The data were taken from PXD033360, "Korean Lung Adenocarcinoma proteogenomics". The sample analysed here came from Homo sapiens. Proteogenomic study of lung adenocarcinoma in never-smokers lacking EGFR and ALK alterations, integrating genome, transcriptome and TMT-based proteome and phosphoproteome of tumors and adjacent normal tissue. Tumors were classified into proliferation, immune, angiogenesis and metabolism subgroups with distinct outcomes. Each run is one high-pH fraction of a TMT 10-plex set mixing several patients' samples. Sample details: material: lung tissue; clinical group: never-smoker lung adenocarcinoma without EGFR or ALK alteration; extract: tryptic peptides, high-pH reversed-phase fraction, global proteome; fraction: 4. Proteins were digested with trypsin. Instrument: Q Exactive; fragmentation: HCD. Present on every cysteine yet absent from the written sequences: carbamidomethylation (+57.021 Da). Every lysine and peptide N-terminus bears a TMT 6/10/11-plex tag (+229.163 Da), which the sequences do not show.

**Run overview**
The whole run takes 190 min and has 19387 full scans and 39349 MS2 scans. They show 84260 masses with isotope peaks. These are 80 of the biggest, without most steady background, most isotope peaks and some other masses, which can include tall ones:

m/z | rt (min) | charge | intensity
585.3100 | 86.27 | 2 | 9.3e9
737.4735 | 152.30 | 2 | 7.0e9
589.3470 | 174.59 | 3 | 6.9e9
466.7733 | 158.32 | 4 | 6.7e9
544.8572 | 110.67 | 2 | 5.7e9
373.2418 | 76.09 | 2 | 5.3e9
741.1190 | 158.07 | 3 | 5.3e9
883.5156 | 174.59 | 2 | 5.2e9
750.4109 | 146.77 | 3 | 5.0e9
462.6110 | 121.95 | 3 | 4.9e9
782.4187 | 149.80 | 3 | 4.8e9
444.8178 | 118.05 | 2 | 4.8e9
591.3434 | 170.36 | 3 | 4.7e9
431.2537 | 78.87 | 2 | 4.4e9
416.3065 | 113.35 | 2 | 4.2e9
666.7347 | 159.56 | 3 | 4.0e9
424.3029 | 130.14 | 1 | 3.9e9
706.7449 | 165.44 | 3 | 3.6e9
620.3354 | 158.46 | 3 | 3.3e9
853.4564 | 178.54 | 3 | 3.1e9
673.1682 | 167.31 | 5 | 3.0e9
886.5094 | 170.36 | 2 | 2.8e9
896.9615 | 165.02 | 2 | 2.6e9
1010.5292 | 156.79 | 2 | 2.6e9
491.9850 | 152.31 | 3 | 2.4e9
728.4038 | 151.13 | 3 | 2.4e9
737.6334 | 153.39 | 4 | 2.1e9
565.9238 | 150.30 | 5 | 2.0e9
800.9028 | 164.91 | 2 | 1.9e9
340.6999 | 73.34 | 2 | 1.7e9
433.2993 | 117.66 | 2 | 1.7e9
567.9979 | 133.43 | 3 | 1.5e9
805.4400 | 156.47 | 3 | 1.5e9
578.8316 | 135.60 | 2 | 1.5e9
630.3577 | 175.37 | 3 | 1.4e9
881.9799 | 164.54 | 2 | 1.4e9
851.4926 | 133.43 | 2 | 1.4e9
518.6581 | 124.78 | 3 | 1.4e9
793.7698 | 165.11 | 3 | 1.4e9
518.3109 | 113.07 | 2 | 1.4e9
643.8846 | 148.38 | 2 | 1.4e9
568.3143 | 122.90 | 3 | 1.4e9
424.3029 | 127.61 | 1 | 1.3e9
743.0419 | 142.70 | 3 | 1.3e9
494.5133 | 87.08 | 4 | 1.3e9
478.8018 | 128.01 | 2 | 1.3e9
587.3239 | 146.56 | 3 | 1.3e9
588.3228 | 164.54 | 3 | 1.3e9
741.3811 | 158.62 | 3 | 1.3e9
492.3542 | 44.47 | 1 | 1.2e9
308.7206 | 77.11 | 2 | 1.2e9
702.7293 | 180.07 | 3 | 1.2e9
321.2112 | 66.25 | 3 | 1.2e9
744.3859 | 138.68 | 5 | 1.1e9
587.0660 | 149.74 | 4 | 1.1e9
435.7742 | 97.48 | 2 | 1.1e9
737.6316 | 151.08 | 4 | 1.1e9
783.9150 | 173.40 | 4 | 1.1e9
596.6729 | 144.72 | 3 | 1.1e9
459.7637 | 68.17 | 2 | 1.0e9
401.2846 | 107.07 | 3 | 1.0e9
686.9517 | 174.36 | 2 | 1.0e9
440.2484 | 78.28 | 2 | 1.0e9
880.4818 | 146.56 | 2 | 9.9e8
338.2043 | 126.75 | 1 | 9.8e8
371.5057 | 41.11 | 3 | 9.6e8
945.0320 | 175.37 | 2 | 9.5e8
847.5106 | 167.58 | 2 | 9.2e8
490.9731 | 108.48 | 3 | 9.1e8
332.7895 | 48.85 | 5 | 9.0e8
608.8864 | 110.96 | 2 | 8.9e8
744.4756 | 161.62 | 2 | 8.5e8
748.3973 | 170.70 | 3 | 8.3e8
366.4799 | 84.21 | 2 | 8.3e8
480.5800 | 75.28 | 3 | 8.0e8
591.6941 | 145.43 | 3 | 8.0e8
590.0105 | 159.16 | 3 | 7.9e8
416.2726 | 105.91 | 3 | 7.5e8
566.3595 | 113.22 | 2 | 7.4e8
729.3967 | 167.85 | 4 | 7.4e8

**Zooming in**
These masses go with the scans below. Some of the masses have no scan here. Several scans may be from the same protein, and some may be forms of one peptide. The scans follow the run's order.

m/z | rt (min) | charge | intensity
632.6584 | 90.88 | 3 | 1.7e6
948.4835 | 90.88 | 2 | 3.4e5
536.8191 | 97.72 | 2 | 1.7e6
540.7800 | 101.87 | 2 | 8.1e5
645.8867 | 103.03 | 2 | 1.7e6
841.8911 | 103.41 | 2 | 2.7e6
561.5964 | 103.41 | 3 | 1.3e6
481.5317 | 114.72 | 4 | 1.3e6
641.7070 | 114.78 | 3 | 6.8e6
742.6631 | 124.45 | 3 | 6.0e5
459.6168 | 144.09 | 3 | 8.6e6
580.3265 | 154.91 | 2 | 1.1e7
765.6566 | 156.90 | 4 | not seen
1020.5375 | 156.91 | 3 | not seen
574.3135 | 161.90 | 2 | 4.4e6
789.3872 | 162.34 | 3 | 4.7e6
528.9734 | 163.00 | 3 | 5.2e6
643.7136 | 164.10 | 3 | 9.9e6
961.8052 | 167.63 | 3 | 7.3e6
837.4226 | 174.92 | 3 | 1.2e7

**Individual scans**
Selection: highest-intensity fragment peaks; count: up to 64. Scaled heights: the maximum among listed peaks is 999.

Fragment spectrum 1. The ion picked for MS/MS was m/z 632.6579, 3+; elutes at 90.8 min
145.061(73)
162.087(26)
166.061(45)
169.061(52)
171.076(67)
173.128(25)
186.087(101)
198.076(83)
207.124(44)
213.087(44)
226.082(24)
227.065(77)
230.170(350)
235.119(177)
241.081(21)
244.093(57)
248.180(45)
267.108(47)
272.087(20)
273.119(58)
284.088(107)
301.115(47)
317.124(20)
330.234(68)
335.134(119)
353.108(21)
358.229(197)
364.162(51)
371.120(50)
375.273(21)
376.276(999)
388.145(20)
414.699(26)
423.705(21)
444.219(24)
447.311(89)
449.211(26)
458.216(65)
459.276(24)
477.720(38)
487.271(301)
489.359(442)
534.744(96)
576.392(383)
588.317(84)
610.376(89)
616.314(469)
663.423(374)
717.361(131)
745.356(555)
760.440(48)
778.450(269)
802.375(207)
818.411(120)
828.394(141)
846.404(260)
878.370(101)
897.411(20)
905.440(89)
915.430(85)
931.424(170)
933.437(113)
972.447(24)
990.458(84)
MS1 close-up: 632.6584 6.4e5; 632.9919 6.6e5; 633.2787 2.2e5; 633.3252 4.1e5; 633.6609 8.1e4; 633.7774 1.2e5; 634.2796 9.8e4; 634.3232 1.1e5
Ion assignments: 376.276 y(1), 489.359 y(2), 576.392 y(3), 663.423 y(4), 778.450 y(5), 358.229 b(1), 487.271 b(2), 616.314 b(3), 745.356 b(4), 846.404 b(5), 933.437 b(6), 990.458 b(7), 760.440 y(5)-H2O, 828.394 b(5)-H2O, 915.430 b(6)-H2O, 972.447 b(7)-H2O, 330.234 a(1), 459.276 a(2), 588.317 a(3), 717.361 a(4), 818.411 a(5), 905.440 a(6), 145.061 internal-SG, 186.087 internal-GQ, 244.093 internal-QD, 273.119 internal-SGQ, 301.115 internal-GQD, 388.145 internal-SGQD, 230.170 tag ion
Plausible peptides:
* QEEETSGQDSSLK [99%]
Protein: Protein SCAF11 (SCAF11, Q99590)

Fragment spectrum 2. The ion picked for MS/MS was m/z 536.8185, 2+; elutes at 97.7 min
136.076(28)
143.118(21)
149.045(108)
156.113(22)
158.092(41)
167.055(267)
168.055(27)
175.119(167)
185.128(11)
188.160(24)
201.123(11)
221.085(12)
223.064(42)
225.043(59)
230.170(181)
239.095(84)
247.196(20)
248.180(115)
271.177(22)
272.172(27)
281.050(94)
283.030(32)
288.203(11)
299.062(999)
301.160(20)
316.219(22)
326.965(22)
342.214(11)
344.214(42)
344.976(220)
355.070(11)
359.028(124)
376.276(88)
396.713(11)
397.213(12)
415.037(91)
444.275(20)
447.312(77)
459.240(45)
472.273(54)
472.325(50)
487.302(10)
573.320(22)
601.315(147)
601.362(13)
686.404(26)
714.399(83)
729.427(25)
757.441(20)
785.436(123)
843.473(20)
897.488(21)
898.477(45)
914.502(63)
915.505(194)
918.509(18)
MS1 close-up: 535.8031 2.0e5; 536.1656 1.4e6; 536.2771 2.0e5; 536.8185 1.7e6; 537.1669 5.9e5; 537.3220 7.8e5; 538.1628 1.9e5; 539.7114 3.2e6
Ion assignments: 175.119 y(1), 288.203 y(2), 472.325 y(4), 601.362 y(5), 729.427 y(6), 344.214 b(1), 472.273 b(2), 601.315 b(3), 714.399 b(4), 785.436 b(5), 158.092 y(1)-NH3, 271.177 y(2)-NH3, 342.214 y(3)-NH3, 316.219 a(1), 444.275 a(2), 573.320 a(3), 686.404 a(4), 757.441 a(5), 230.170 tag ion
Plausible peptides:
* NQELALR [99%]
Protein: Glycerate kinase (GLYCTK, Q8IVS8)

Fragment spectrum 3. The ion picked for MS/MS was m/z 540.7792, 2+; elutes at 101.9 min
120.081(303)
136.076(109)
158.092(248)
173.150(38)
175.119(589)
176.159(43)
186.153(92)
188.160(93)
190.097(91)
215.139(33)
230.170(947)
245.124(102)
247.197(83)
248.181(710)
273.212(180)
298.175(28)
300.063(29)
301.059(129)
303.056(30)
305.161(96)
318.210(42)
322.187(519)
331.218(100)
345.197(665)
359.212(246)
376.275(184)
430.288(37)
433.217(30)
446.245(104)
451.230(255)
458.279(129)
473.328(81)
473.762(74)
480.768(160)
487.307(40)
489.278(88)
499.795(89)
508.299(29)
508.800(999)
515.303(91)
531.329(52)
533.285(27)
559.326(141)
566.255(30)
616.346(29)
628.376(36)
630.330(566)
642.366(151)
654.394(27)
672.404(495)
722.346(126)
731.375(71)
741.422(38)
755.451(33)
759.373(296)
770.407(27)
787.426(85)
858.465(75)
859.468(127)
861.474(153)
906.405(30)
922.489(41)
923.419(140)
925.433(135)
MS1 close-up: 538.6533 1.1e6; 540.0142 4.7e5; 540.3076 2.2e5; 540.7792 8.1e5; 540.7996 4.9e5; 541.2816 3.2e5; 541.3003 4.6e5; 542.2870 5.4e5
Ion assignments: 175.119 y(1), 322.187 y(2), 451.230 y(3), 566.255 y(4), 722.346 y(6), 359.212 b(1), 458.279 b(2), 515.303 b(3), 630.330 b(4), 759.373 b(5), 158.092 y(1)-NH3, 305.161 y(2)-NH3, 433.217 y(3)-H2O, 331.218 a(1), 430.288 a(2), 487.307 a(3), 731.375 a(5), 120.081 imm. F, 230.170 tag ion
Plausible peptides:
* EVGDEFR [99%]
Protein: GDP-fucose protein O-fucosyltransferase 2 (POFUT2, Q9Y2G5)

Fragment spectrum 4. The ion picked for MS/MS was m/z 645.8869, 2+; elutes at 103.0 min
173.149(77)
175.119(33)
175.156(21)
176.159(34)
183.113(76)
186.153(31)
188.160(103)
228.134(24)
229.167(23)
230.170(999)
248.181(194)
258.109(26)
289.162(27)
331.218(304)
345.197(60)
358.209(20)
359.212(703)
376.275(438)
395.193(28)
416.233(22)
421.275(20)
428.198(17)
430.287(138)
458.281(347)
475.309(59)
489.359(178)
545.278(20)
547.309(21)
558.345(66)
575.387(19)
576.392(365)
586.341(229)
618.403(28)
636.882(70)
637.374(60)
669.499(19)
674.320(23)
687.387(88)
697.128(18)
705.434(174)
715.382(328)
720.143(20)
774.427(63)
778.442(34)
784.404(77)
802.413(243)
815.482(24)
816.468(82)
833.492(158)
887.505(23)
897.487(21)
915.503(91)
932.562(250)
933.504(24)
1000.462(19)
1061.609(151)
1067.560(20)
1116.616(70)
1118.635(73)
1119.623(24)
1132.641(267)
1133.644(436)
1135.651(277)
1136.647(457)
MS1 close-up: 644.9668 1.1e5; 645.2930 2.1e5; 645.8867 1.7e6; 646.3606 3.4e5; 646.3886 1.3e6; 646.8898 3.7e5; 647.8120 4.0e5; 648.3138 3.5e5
Ion assignments: 376.275 y(1), 489.359 y(2), 576.392 y(3), 705.434 y(4), 833.492 y(5), 932.562 y(6), 359.212 b(1), 458.281 b(2), 586.341 b(3), 715.382 b(4), 802.413 b(5), 915.503 b(6), 815.482 y(5)-H2O, 816.468 y(5)-NH3, 784.404 b(5)-H2O, 897.487 b(6)-H2O, 331.218 a(1), 430.287 a(2), 558.345 a(3), 687.387 a(4), 887.505 a(6), 636.882 prec-H2O^2+, 637.374 prec-NH3^2+, 228.134 internal-VQ, 258.109 internal-QE, 230.170 tag ion
Plausible peptides:
* EVQESLK [99%]
Protein: Histone-lysine N-methyltransferase SMYD3 (SMYD3, Q9H7B4)

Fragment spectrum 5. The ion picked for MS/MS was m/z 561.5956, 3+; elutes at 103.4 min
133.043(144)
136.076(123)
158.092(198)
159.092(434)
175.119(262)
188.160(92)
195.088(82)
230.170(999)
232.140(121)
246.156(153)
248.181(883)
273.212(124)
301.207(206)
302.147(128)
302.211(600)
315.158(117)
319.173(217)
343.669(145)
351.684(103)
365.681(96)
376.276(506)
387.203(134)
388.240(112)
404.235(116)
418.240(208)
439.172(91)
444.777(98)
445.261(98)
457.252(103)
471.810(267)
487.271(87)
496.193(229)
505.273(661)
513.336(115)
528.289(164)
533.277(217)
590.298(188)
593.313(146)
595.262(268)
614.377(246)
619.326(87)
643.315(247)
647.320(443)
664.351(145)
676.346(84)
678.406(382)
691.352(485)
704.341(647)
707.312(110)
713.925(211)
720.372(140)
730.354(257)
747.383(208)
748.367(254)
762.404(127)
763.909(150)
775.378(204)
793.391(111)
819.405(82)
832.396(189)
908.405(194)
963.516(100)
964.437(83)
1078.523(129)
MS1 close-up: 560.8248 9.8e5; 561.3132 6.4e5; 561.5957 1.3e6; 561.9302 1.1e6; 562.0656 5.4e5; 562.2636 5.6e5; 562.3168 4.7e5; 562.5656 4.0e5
Ion assignments: 175.119 y(1), 232.140 y(2), 319.173 y(3), 418.240 y(4), 505.273 y(5), 691.352 y(6), 908.405 y(8), 301.207 b(1), 388.240 b(2), 445.261 b(3), 647.320 b(5), 704.341 b(6), 775.378 b(7), 832.396 b(8), 158.092 y(1)-NH3, 302.147 y(3)-NH3, 273.212 a(1), 619.326 a(5), 676.346 a(6), 747.383 a(7), 133.043 imm. C(cam), 159.092 imm. W, 230.170 tag ion
Plausible peptides:
* ASGDSGAGCWSVSGR [99%]
Protein: Tripeptidyl-peptidase 1 (TPP1, O14773)

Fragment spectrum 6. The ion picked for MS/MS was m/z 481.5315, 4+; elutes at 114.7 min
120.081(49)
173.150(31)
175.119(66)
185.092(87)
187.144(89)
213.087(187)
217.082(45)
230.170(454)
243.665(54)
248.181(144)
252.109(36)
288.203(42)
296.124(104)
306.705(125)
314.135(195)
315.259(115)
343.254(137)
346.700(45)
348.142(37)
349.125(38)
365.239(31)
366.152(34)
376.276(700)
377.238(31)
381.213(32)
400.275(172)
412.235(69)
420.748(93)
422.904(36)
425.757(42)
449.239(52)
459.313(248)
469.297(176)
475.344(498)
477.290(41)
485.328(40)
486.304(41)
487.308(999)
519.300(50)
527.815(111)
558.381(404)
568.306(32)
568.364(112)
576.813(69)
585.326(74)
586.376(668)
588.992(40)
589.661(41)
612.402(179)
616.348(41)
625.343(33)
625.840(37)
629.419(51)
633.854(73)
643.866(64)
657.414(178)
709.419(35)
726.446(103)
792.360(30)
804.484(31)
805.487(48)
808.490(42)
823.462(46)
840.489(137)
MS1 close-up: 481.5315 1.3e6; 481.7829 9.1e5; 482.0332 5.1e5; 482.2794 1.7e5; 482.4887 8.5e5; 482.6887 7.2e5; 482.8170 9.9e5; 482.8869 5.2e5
Ion assignments: 376.276 y(1), 475.344 y(2), 612.402 y(3), 306.705 y(3)^2+, 726.446 y(4), 840.489 y(5), 420.748 y(5)^2+, 477.290 y(6)^2+, 527.815 y(7)^2+, 585.326 y(8)^2+, 633.854 y(9)^2+, 422.904 y(9)^3+, 343.254 b(1), 400.275 b(2), 487.308 b(3), 586.376 b(4), 657.414 b(5), 709.419 y(4)-NH3, 823.462 y(5)-NH3, 412.235 y(5)-NH3^2+, 519.300 y(7)-NH3^2+, 576.813 y(8)-NH3^2+, 625.343 y(9)-NH3^2+, 469.297 b(3)-H2O, 568.364 b(4)-H2O, 315.259 a(1), 459.313 a(3), 558.381 a(4), 629.419 a(5), 185.092 internal-PD-CO, 213.087 internal-PD, 217.082 internal-DT, 252.109 internal-NH, 296.124 internal-PDT-H2O, 314.135 internal-PDT, 366.152 internal-NNH, 230.170 tag ion, 625.840 y(9)-NH3^2+ isotope
Plausible peptides:
* IGSVAPDTINNHVK [99%]
Protein: Nuclear receptor-binding protein (NRBP1, Q9UHY1)

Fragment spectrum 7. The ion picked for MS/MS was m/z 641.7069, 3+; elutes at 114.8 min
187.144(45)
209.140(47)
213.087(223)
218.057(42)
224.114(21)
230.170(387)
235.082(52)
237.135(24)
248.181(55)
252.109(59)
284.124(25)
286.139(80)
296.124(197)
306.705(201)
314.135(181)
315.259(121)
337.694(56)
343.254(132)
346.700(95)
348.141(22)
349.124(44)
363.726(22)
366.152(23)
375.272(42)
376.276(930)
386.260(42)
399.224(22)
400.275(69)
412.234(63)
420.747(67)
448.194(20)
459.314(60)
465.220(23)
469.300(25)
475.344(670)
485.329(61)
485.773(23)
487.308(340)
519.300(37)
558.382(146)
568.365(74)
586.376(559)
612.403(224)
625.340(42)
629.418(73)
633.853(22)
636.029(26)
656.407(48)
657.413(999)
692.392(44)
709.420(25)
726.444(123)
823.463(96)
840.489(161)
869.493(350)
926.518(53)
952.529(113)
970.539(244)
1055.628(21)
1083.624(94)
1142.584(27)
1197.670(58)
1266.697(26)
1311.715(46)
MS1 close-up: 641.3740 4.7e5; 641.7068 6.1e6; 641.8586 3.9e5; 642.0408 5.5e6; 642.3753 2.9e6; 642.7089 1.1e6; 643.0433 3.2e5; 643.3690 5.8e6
The same neutral mass as scan 6, in a different charge state and at about the same time. The peaks in common include that scan's y(1), y(2), y(3), y(3)^2+, y(4), y(5), y(5)^2+ and y(9)^2+.
Ion assignments: 376.276 y(1), 475.344 y(2), 612.403 y(3), 306.705 y(3)^2+, 726.444 y(4), 363.726 y(4)^2+, 840.489 y(5), 420.747 y(5)^2+, 1266.697 y(9), 633.853 y(9)^2+, 343.254 b(1), 400.275 b(2), 487.308 b(3), 586.376 b(4), 657.413 b(5), 869.493 b(7), 970.539 b(8), 1083.624 b(9), 1197.670 b(10), 1311.715 b(11), 709.420 y(4)-NH3, 823.463 y(5)-NH3, 412.234 y(5)-NH3^2+, 519.300 y(7)-NH3^2+, 625.340 y(9)-NH3^2+, 469.300 b(3)-H2O, 568.365 b(4)-H2O, 952.529 b(8)-H2O, 315.259 a(1), 459.314 a(3), 558.382 a(4), 629.418 a(5), 1055.628 a(9), 636.029 prec-NH3^3+, 209.140 internal-HV-CO, 213.087 internal-PD, 224.114 internal-NH-CO, 237.135 internal-HV, 252.109 internal-NH, 284.124 internal-APD, 296.124 internal-PDT-H2O, 314.135 internal-PDT, 366.152 internal-NNH, 465.220 internal-NNHV, 230.170 tag ion
Plausible peptides:
* IGSVAPDTINNHVK [99%]
Protein: Nuclear receptor-binding protein (NRBP1, Q9UHY1)

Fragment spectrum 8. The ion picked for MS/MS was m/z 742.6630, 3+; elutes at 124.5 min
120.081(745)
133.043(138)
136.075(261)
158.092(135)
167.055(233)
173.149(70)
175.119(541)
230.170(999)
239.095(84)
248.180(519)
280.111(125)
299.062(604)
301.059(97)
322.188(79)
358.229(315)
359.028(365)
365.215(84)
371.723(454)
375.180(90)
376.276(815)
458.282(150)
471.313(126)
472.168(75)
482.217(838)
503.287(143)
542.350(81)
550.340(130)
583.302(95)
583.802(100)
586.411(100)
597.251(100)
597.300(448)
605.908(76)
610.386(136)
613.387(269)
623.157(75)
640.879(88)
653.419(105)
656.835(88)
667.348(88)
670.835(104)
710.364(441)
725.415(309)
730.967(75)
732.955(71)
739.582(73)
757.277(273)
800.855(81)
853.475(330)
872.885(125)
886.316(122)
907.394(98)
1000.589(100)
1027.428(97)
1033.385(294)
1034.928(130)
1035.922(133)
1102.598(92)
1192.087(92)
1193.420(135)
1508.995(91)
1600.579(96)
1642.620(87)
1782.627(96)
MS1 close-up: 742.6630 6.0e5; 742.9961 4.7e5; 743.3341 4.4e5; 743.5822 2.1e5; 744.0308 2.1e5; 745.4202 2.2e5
Ion assignments: 175.119 y(1), 322.188 y(2), 482.217 y(3), 597.251 y(4), 757.277 y(5), 886.316 y(6), 1033.385 y(7), 1193.420 y(8), 358.229 b(1), 471.313 b(2), 371.723 b(4)^2+, 597.300 b(7)^2+, 670.835 b(8)^2+, 872.885 b(11)^2+, 158.092 y(1)-NH3, 610.386 b(3)-NH3, 725.415 b(4)-NH3, 853.475 b(5)-NH3, 120.081 imm. F, 133.043 imm. C(cam), 136.075 imm. Y, 230.170 tag ion
Plausible peptides:
* QLRDQYCFECDCFR [99%]
Protein: Histone-lysine N-methyltransferase SMYD3 (SMYD3, Q9H7B4)

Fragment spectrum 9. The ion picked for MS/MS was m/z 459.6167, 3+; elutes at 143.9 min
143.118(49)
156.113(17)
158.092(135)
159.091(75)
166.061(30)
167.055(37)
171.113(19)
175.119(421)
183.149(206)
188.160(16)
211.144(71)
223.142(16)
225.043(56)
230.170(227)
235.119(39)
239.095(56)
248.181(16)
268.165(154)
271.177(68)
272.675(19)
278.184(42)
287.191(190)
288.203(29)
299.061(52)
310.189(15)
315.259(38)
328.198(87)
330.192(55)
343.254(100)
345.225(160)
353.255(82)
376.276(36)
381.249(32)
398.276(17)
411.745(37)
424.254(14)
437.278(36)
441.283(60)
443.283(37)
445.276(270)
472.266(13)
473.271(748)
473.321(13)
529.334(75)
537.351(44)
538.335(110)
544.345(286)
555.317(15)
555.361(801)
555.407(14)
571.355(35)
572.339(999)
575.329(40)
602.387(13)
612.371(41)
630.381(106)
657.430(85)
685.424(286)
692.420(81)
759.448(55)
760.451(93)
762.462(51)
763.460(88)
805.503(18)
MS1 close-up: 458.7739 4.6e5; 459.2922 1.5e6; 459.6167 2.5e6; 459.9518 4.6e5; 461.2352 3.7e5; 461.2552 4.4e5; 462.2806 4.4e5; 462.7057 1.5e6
Ion assignments: 175.119 y(1), 288.203 y(2), 345.225 y(3), 555.361 y(5), 278.184 y(5)^2+, 692.420 y(6), 805.503 y(7), 287.191 b(1), 473.271 b(2), 572.339 b(3), 685.424 b(4), 411.745 b(5)^2+, 158.092 y(1)-NH3, 271.177 y(2)-NH3, 328.198 y(3)-NH3, 441.283 y(4)-NH3, 538.335 y(5)-NH3, 445.276 a(2), 544.345 a(3), 657.430 a(4), 143.118 internal-LG-CO, 171.113 internal-LG, 183.149 internal-PL-CO, 211.144 internal-PL, 235.119 internal-HP, 268.165 internal-PLG, 381.249 internal-PLGL, 159.091 imm. W, 230.170 tag ion
Plausible peptides:
* GWVIHPLGLR [99%]
Protein: Band 3 anion transport protein (SLC4A1, P02730)

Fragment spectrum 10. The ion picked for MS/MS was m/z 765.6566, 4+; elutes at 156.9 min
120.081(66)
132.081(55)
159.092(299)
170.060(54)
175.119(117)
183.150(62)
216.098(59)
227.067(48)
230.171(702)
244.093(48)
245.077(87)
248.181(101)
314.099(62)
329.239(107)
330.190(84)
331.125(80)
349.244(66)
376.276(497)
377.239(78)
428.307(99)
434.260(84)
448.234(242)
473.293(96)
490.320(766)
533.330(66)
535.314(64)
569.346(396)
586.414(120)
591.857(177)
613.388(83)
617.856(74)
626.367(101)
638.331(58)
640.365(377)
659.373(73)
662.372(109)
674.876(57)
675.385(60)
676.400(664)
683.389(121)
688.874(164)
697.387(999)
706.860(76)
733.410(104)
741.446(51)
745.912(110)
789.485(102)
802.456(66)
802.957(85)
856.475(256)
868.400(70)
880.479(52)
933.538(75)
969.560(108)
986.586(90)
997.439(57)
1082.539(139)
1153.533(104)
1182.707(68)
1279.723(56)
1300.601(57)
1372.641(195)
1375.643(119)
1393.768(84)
Ion assignments: 376.276 y(1), 490.320 y(2), 676.400 y(3), 789.485 y(4), 933.538 y(6), 329.239 b(1), 428.307 b(2), 613.388 b(4), 741.446 b(5), 856.475 b(6), 969.560 b(7), 473.293 y(2)-NH3, 659.373 y(3)-NH3, 330.190 y(3)-NH3^2+, 1279.723 b(10)-CH4SO, 1393.768 b(11)-CH4SO, 331.125 internal-SQD, 159.092 imm. W, 230.171 tag ion
Plausible peptides:
* VVGQQDLM[Oxidation]INNPLSQDEGSLWNK [90%]
Protein: TBC1 domain family member 5 (TBC1D5, Q92609)

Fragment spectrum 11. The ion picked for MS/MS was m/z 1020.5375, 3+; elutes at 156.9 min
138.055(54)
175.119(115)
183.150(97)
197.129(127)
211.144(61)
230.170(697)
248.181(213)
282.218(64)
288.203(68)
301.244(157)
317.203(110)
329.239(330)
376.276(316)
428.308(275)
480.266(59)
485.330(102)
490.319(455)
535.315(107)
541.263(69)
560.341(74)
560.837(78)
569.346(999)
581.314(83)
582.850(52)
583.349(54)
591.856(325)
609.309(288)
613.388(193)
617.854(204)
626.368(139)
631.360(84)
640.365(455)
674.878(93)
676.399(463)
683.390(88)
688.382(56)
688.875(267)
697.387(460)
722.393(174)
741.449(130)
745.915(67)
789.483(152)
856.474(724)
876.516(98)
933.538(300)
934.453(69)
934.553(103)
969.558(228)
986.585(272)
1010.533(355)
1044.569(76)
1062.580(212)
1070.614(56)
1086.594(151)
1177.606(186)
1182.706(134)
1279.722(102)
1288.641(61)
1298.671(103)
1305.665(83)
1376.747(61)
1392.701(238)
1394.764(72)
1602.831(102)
The same neutral mass as scan 10, at another charge and at about the same time. The peaks in common include that scan's b(5), b(6), b(7), y(1), y(2), y(3), y(4) and y(6).
Ion assignments: 376.276 y(1), 490.319 y(2), 676.399 y(3), 789.483 y(4), 876.516 y(5), 933.538 y(6), 1062.580 y(7), 1177.606 y(8), 1305.665 y(9), 1392.701 y(10), 1602.831 y(12), 329.239 b(1), 428.308 b(2), 485.330 b(3), 613.388 b(4), 741.449 b(5), 856.474 b(6), 969.558 b(7), 1044.569 y(7)-H2O, 1288.641 y(9)-NH3, 1279.722 b(10)-CH4SO, 301.244 a(1), 541.263 internal-PLSQD, 230.170 tag ion
Plausible peptides:
* VVGQQDLM[Oxidation]INNPLSQDEGSLWNK [99%]
Protein: TBC1 domain family member 5 (TBC1D5, Q92609)

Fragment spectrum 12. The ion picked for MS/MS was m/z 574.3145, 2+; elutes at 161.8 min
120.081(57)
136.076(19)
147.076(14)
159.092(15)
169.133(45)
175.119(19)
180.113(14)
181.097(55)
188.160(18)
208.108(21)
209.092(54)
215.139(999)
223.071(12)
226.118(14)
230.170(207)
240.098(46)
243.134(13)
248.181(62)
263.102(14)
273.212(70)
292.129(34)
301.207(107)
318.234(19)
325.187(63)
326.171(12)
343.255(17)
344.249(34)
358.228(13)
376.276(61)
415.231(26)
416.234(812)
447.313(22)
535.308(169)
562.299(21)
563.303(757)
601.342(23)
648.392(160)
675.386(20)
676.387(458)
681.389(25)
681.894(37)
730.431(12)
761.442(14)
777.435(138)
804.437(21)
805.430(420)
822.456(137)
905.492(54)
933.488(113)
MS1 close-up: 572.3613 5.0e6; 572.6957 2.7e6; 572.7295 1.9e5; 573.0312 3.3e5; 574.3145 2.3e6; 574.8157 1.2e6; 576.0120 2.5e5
Ion assignments: 215.139 y(2), 301.207 b(1), 416.234 b(2), 563.303 b(3), 676.387 b(4), 805.430 b(5), 933.488 b(6), 325.187 y(3)-H2O, 326.171 y(3)-NH3, 273.212 a(1), 535.308 a(3), 648.392 a(4), 777.435 a(5), 905.492 a(6), 226.118 internal-QP, 243.134 internal-LE, 263.102 internal-DF, 120.081 imm. F, 230.170 tag ion
Plausible peptides:
* ADFLEQPV [98%]
Protein: Band 3 anion transport protein (SLC4A1, P02730)

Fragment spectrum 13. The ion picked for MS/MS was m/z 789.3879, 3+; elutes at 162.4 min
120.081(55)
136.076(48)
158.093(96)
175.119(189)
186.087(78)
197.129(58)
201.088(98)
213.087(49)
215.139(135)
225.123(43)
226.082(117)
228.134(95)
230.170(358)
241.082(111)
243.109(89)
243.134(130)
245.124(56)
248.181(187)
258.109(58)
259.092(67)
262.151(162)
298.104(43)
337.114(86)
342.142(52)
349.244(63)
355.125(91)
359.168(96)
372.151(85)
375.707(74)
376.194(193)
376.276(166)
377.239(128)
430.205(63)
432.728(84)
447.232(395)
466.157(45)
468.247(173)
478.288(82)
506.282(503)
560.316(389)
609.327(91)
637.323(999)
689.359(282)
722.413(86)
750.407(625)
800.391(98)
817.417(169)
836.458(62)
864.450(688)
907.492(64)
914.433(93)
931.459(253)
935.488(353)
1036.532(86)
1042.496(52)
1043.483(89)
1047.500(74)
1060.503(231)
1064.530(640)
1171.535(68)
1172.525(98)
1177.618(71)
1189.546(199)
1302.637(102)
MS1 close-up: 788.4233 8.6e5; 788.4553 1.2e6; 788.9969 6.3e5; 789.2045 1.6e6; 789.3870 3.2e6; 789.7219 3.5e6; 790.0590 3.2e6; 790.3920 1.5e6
Ion assignments: 175.119 y(1), 262.151 y(2), 376.194 y(3), 447.232 y(4), 560.316 y(5), 689.359 y(6), 817.417 y(7), 931.459 y(8), 1060.503 y(9), 1189.546 y(10), 1302.637 y(11), 377.239 b(1), 506.282 b(2), 637.323 b(3), 750.407 b(4), 864.450 b(5), 935.488 b(6), 1064.530 b(7), 1177.618 b(8), 158.093 y(1)-NH3, 245.124 y(2)-NH3, 359.168 y(3)-NH3, 430.205 y(4)-NH3, 800.391 y(7)-NH3, 914.433 y(8)-NH3, 1042.496 y(9)-H2O, 1043.483 y(9)-NH3, 1171.535 y(10)-H2O, 1172.525 y(10)-NH3, 1047.500 b(7)-NH3, 349.244 a(1), 478.288 a(2), 609.327 a(3), 722.413 a(4), 836.458 a(5), 907.492 a(6), 1036.532 a(7), 186.087 internal-NA, 201.088 internal-AE, 215.139 internal-EL-CO, 225.123 internal-EL-H2O, 228.134 internal-LN, 241.082 internal-EE-H2O, 243.109 internal-NQ, 243.134 internal-EL, 258.109 internal-QE, 259.092 internal-EE, 372.151 internal-ENQ, 120.081 imm. F, 230.170 tag ion
Plausible peptides:
* FEMLNAELEENQELANSR [99%]
Protein: E3 ubiquitin-protein ligase BRE1B (RNF40, O75150)

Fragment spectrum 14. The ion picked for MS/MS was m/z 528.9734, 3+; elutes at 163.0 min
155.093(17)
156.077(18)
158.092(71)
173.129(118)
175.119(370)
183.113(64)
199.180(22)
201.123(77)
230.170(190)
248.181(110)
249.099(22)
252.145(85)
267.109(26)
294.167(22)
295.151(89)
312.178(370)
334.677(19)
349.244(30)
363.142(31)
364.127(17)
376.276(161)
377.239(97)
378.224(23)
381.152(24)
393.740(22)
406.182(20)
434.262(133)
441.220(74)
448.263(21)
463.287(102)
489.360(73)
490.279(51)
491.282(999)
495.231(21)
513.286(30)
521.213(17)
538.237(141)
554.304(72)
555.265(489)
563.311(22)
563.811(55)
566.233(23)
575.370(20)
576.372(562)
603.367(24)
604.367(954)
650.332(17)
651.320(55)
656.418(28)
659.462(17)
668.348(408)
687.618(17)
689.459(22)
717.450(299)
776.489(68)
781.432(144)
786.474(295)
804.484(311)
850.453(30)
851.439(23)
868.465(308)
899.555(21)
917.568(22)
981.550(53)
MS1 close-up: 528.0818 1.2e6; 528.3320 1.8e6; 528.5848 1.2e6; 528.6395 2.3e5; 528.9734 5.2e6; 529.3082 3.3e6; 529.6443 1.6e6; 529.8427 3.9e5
Ion assignments: 175.119 y(1), 312.178 y(2), 441.220 y(3), 555.265 y(4), 668.348 y(5), 334.677 y(5)^2+, 781.432 y(6), 868.465 y(7), 981.550 y(8), 377.239 b(1), 434.262 b(2), 491.282 b(3), 604.367 b(4), 717.450 b(5), 804.484 b(6), 917.568 b(7), 158.092 y(1)-NH3, 294.167 y(2)-H2O, 295.151 y(2)-NH3, 538.237 y(4)-NH3, 650.332 y(5)-H2O, 651.320 y(5)-NH3, 850.453 y(7)-H2O, 851.439 y(7)-NH3, 786.474 b(6)-H2O, 899.555 b(7)-H2O, 349.244 a(1), 463.287 a(3), 576.372 a(4), 689.459 a(5), 776.489 a(6), 173.129 internal-LS-CO, 183.113 internal-LS-H2O, 201.123 internal-LS, 249.099 internal-EH-H2O, 267.109 internal-EH, 363.142 internal-NEH-H2O, 381.152 internal-NEH, 230.170 tag ion
Plausible peptides:
* FGGILSLINEHR [99%]
Protein: Tripeptidyl-peptidase 1 (TPP1, O14773)

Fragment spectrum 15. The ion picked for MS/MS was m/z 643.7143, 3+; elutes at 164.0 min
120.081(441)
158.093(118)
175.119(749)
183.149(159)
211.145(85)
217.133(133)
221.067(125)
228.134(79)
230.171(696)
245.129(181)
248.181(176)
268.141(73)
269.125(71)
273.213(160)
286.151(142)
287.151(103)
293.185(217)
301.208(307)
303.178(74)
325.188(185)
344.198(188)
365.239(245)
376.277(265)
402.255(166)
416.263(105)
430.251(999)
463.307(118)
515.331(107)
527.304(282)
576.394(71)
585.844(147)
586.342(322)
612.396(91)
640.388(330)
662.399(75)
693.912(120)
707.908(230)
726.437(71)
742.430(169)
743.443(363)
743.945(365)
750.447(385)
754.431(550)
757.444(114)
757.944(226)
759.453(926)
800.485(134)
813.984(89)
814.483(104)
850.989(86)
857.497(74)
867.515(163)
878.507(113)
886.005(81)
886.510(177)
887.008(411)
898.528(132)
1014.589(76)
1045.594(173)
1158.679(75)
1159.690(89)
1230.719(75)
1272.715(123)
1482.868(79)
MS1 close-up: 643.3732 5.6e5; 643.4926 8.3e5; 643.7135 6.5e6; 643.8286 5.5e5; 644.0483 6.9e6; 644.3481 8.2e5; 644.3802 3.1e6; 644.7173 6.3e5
Ion assignments: 175.119 y(1), 303.178 y(2), 416.263 y(3), 515.331 y(4), 662.399 y(5), 759.453 y(6), 750.447 y(12)^2+, 301.208 b(1), 430.251 b(2), 527.304 b(3), 640.388 b(4), 754.431 b(5), 867.515 b(6), 1014.589 b(7), 585.844 b(8)^2+, 707.908 b(10)^2+, 757.444 b(11)^2+, 813.984 b(12)^2+, 158.093 y(1)-NH3, 286.151 y(2)-NH3, 742.430 y(6)-NH3, 898.528 y(7)-NH3, 1045.594 y(8)-NH3, 1158.679 y(9)-NH3, 1272.715 y(10)-NH3, 1482.868 y(12)-NH3, 273.213 a(1), 402.255 a(2), 612.396 a(4), 726.437 a(5), 183.149 internal-PL-CO, 211.145 internal-PL, 217.133 internal-PF-CO, 228.134 internal-LN, 245.129 internal-PF, 325.188 internal-PLN, 344.198 internal-PFV, 120.081 imm. F, 230.171 tag ion, 814.483 b(12)^2+ isotope, 1159.690 y(9)-NH3 isotope
Plausible peptides:
* AEPLNLFRPFVLQR [99%]
Protein: Inositol 1,4,5-trisphosphate receptor-interacting protein (ITPRIP, Q8IWB1)

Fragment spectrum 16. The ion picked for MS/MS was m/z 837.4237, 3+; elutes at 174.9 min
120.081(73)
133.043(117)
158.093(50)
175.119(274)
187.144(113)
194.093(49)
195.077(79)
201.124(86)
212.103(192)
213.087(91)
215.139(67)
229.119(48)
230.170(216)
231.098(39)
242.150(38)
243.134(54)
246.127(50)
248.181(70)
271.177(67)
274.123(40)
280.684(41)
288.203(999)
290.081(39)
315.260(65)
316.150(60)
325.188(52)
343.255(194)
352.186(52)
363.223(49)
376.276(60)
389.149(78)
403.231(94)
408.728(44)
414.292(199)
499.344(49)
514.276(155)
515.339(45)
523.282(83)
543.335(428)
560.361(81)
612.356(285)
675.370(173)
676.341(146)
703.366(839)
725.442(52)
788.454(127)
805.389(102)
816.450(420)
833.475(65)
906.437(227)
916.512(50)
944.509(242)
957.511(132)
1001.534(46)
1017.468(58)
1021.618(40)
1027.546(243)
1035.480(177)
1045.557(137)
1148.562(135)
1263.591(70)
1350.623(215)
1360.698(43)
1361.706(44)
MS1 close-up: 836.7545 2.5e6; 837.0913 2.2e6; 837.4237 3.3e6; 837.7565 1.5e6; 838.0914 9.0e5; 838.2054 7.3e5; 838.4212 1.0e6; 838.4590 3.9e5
Ion assignments: 175.119 y(1), 288.203 y(2), 403.231 y(3), 676.341 y(5), 805.389 y(6), 906.437 y(7), 1035.480 y(8), 1148.562 y(9), 1263.591 y(10), 1350.623 y(11), 343.255 b(1), 414.292 b(2), 543.335 b(3), 703.366 b(4), 816.450 b(5), 944.509 b(6), 1045.557 b(7), 1360.698 b(10), 158.093 y(1)-NH3, 271.177 y(2)-NH3, 1017.468 y(8)-H2O, 1027.546 b(7)-H2O, 315.260 a(1), 515.339 a(3), 675.370 a(4), 788.454 a(5), 916.512 a(6), 187.144 internal-TI-CO, 201.124 internal-IS, 213.087 internal-ET-H2O, 215.139 internal-TI, 229.119 internal-DL, 231.098 internal-ET, 242.150 internal-LQ, 243.134 internal-LE, 246.127 internal-CL-CO, 274.123 internal-CL, 290.081 internal-EC, 316.150 internal-ISD, 389.149 internal-CLD, 133.043 imm. C(cam), 230.170 tag ion, 1361.706 b(10) isotope
Plausible peptides:
* IAECLQTISDLETECLDLR with an M+2 precursor [99%]
Protein: Autophagy-related protein 16-1 (ATG16L1, Q676U5)

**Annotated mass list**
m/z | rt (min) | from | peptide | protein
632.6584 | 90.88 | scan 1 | QEEETSGQDSSLK | SCAF11
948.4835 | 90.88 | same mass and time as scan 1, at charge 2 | QEEETSGQDSSLK | SCAF11
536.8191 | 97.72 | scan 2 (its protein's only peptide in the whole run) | NQELALR | GLYCTK (rests on one peptide)
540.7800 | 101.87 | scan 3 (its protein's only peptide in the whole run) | EVGDEFR | POFUT2 (rests on one peptide)
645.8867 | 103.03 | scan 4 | EVQESLK | SMYD3
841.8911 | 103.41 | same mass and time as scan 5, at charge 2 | ASGDSGAGCWSVSGR | TPP1
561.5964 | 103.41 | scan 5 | ASGDSGAGCWSVSGR | TPP1
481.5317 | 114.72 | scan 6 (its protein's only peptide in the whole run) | IGSVAPDTINNHVK | NRBP1 (rests on one peptide)
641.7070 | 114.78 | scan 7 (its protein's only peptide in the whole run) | IGSVAPDTINNHVK | NRBP1 (rests on one peptide)
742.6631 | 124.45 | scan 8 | QLRDQYCFECDCFR | SMYD3
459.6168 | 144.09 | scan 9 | GWVIHPLGLR | SLC4A1
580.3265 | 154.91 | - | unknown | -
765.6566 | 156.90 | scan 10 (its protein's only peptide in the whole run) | VVGQQDLM[Oxidation]INNPLSQDEGSLWNK | TBC1D5 (rests on one peptide)
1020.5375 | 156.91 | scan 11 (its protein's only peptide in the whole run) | VVGQQDLM[Oxidation]INNPLSQDEGSLWNK | TBC1D5 (rests on one peptide)
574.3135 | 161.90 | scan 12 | ADFLEQPV | SLC4A1
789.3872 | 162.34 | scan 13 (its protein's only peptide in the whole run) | FEMLNAELEENQELANSR | RNF40 (rests on one peptide)
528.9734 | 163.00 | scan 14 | FGGILSLINEHR | TPP1
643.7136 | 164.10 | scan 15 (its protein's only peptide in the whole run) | AEPLNLFRPFVLQR | ITPRIP (rests on one peptide)
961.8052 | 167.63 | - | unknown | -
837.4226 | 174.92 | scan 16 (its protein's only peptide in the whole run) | IAECLQTISDLETECLDLR with an M+2 precursor | ATG16L1 (rests on one peptide)

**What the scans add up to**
- Scans 4 and 8: 2 peptides of Histone-lysine N-methyltransferase SMYD3 (SMYD3, Q9H7B4). These scans cover residues 252-265 and 285-291 of its 428 residues.
- Scans 5 and 14: 2 peptides of Tripeptidyl-peptidase 1 (TPP1, O14773). These scans cover residues 357-371 and 481-492 of its 563 residues.
- Scans 9 and 12: 2 peptides of Band 3 anion transport protein (SLC4A1, P02730). These scans cover residues 234-241 and 647-656 of its 911 residues.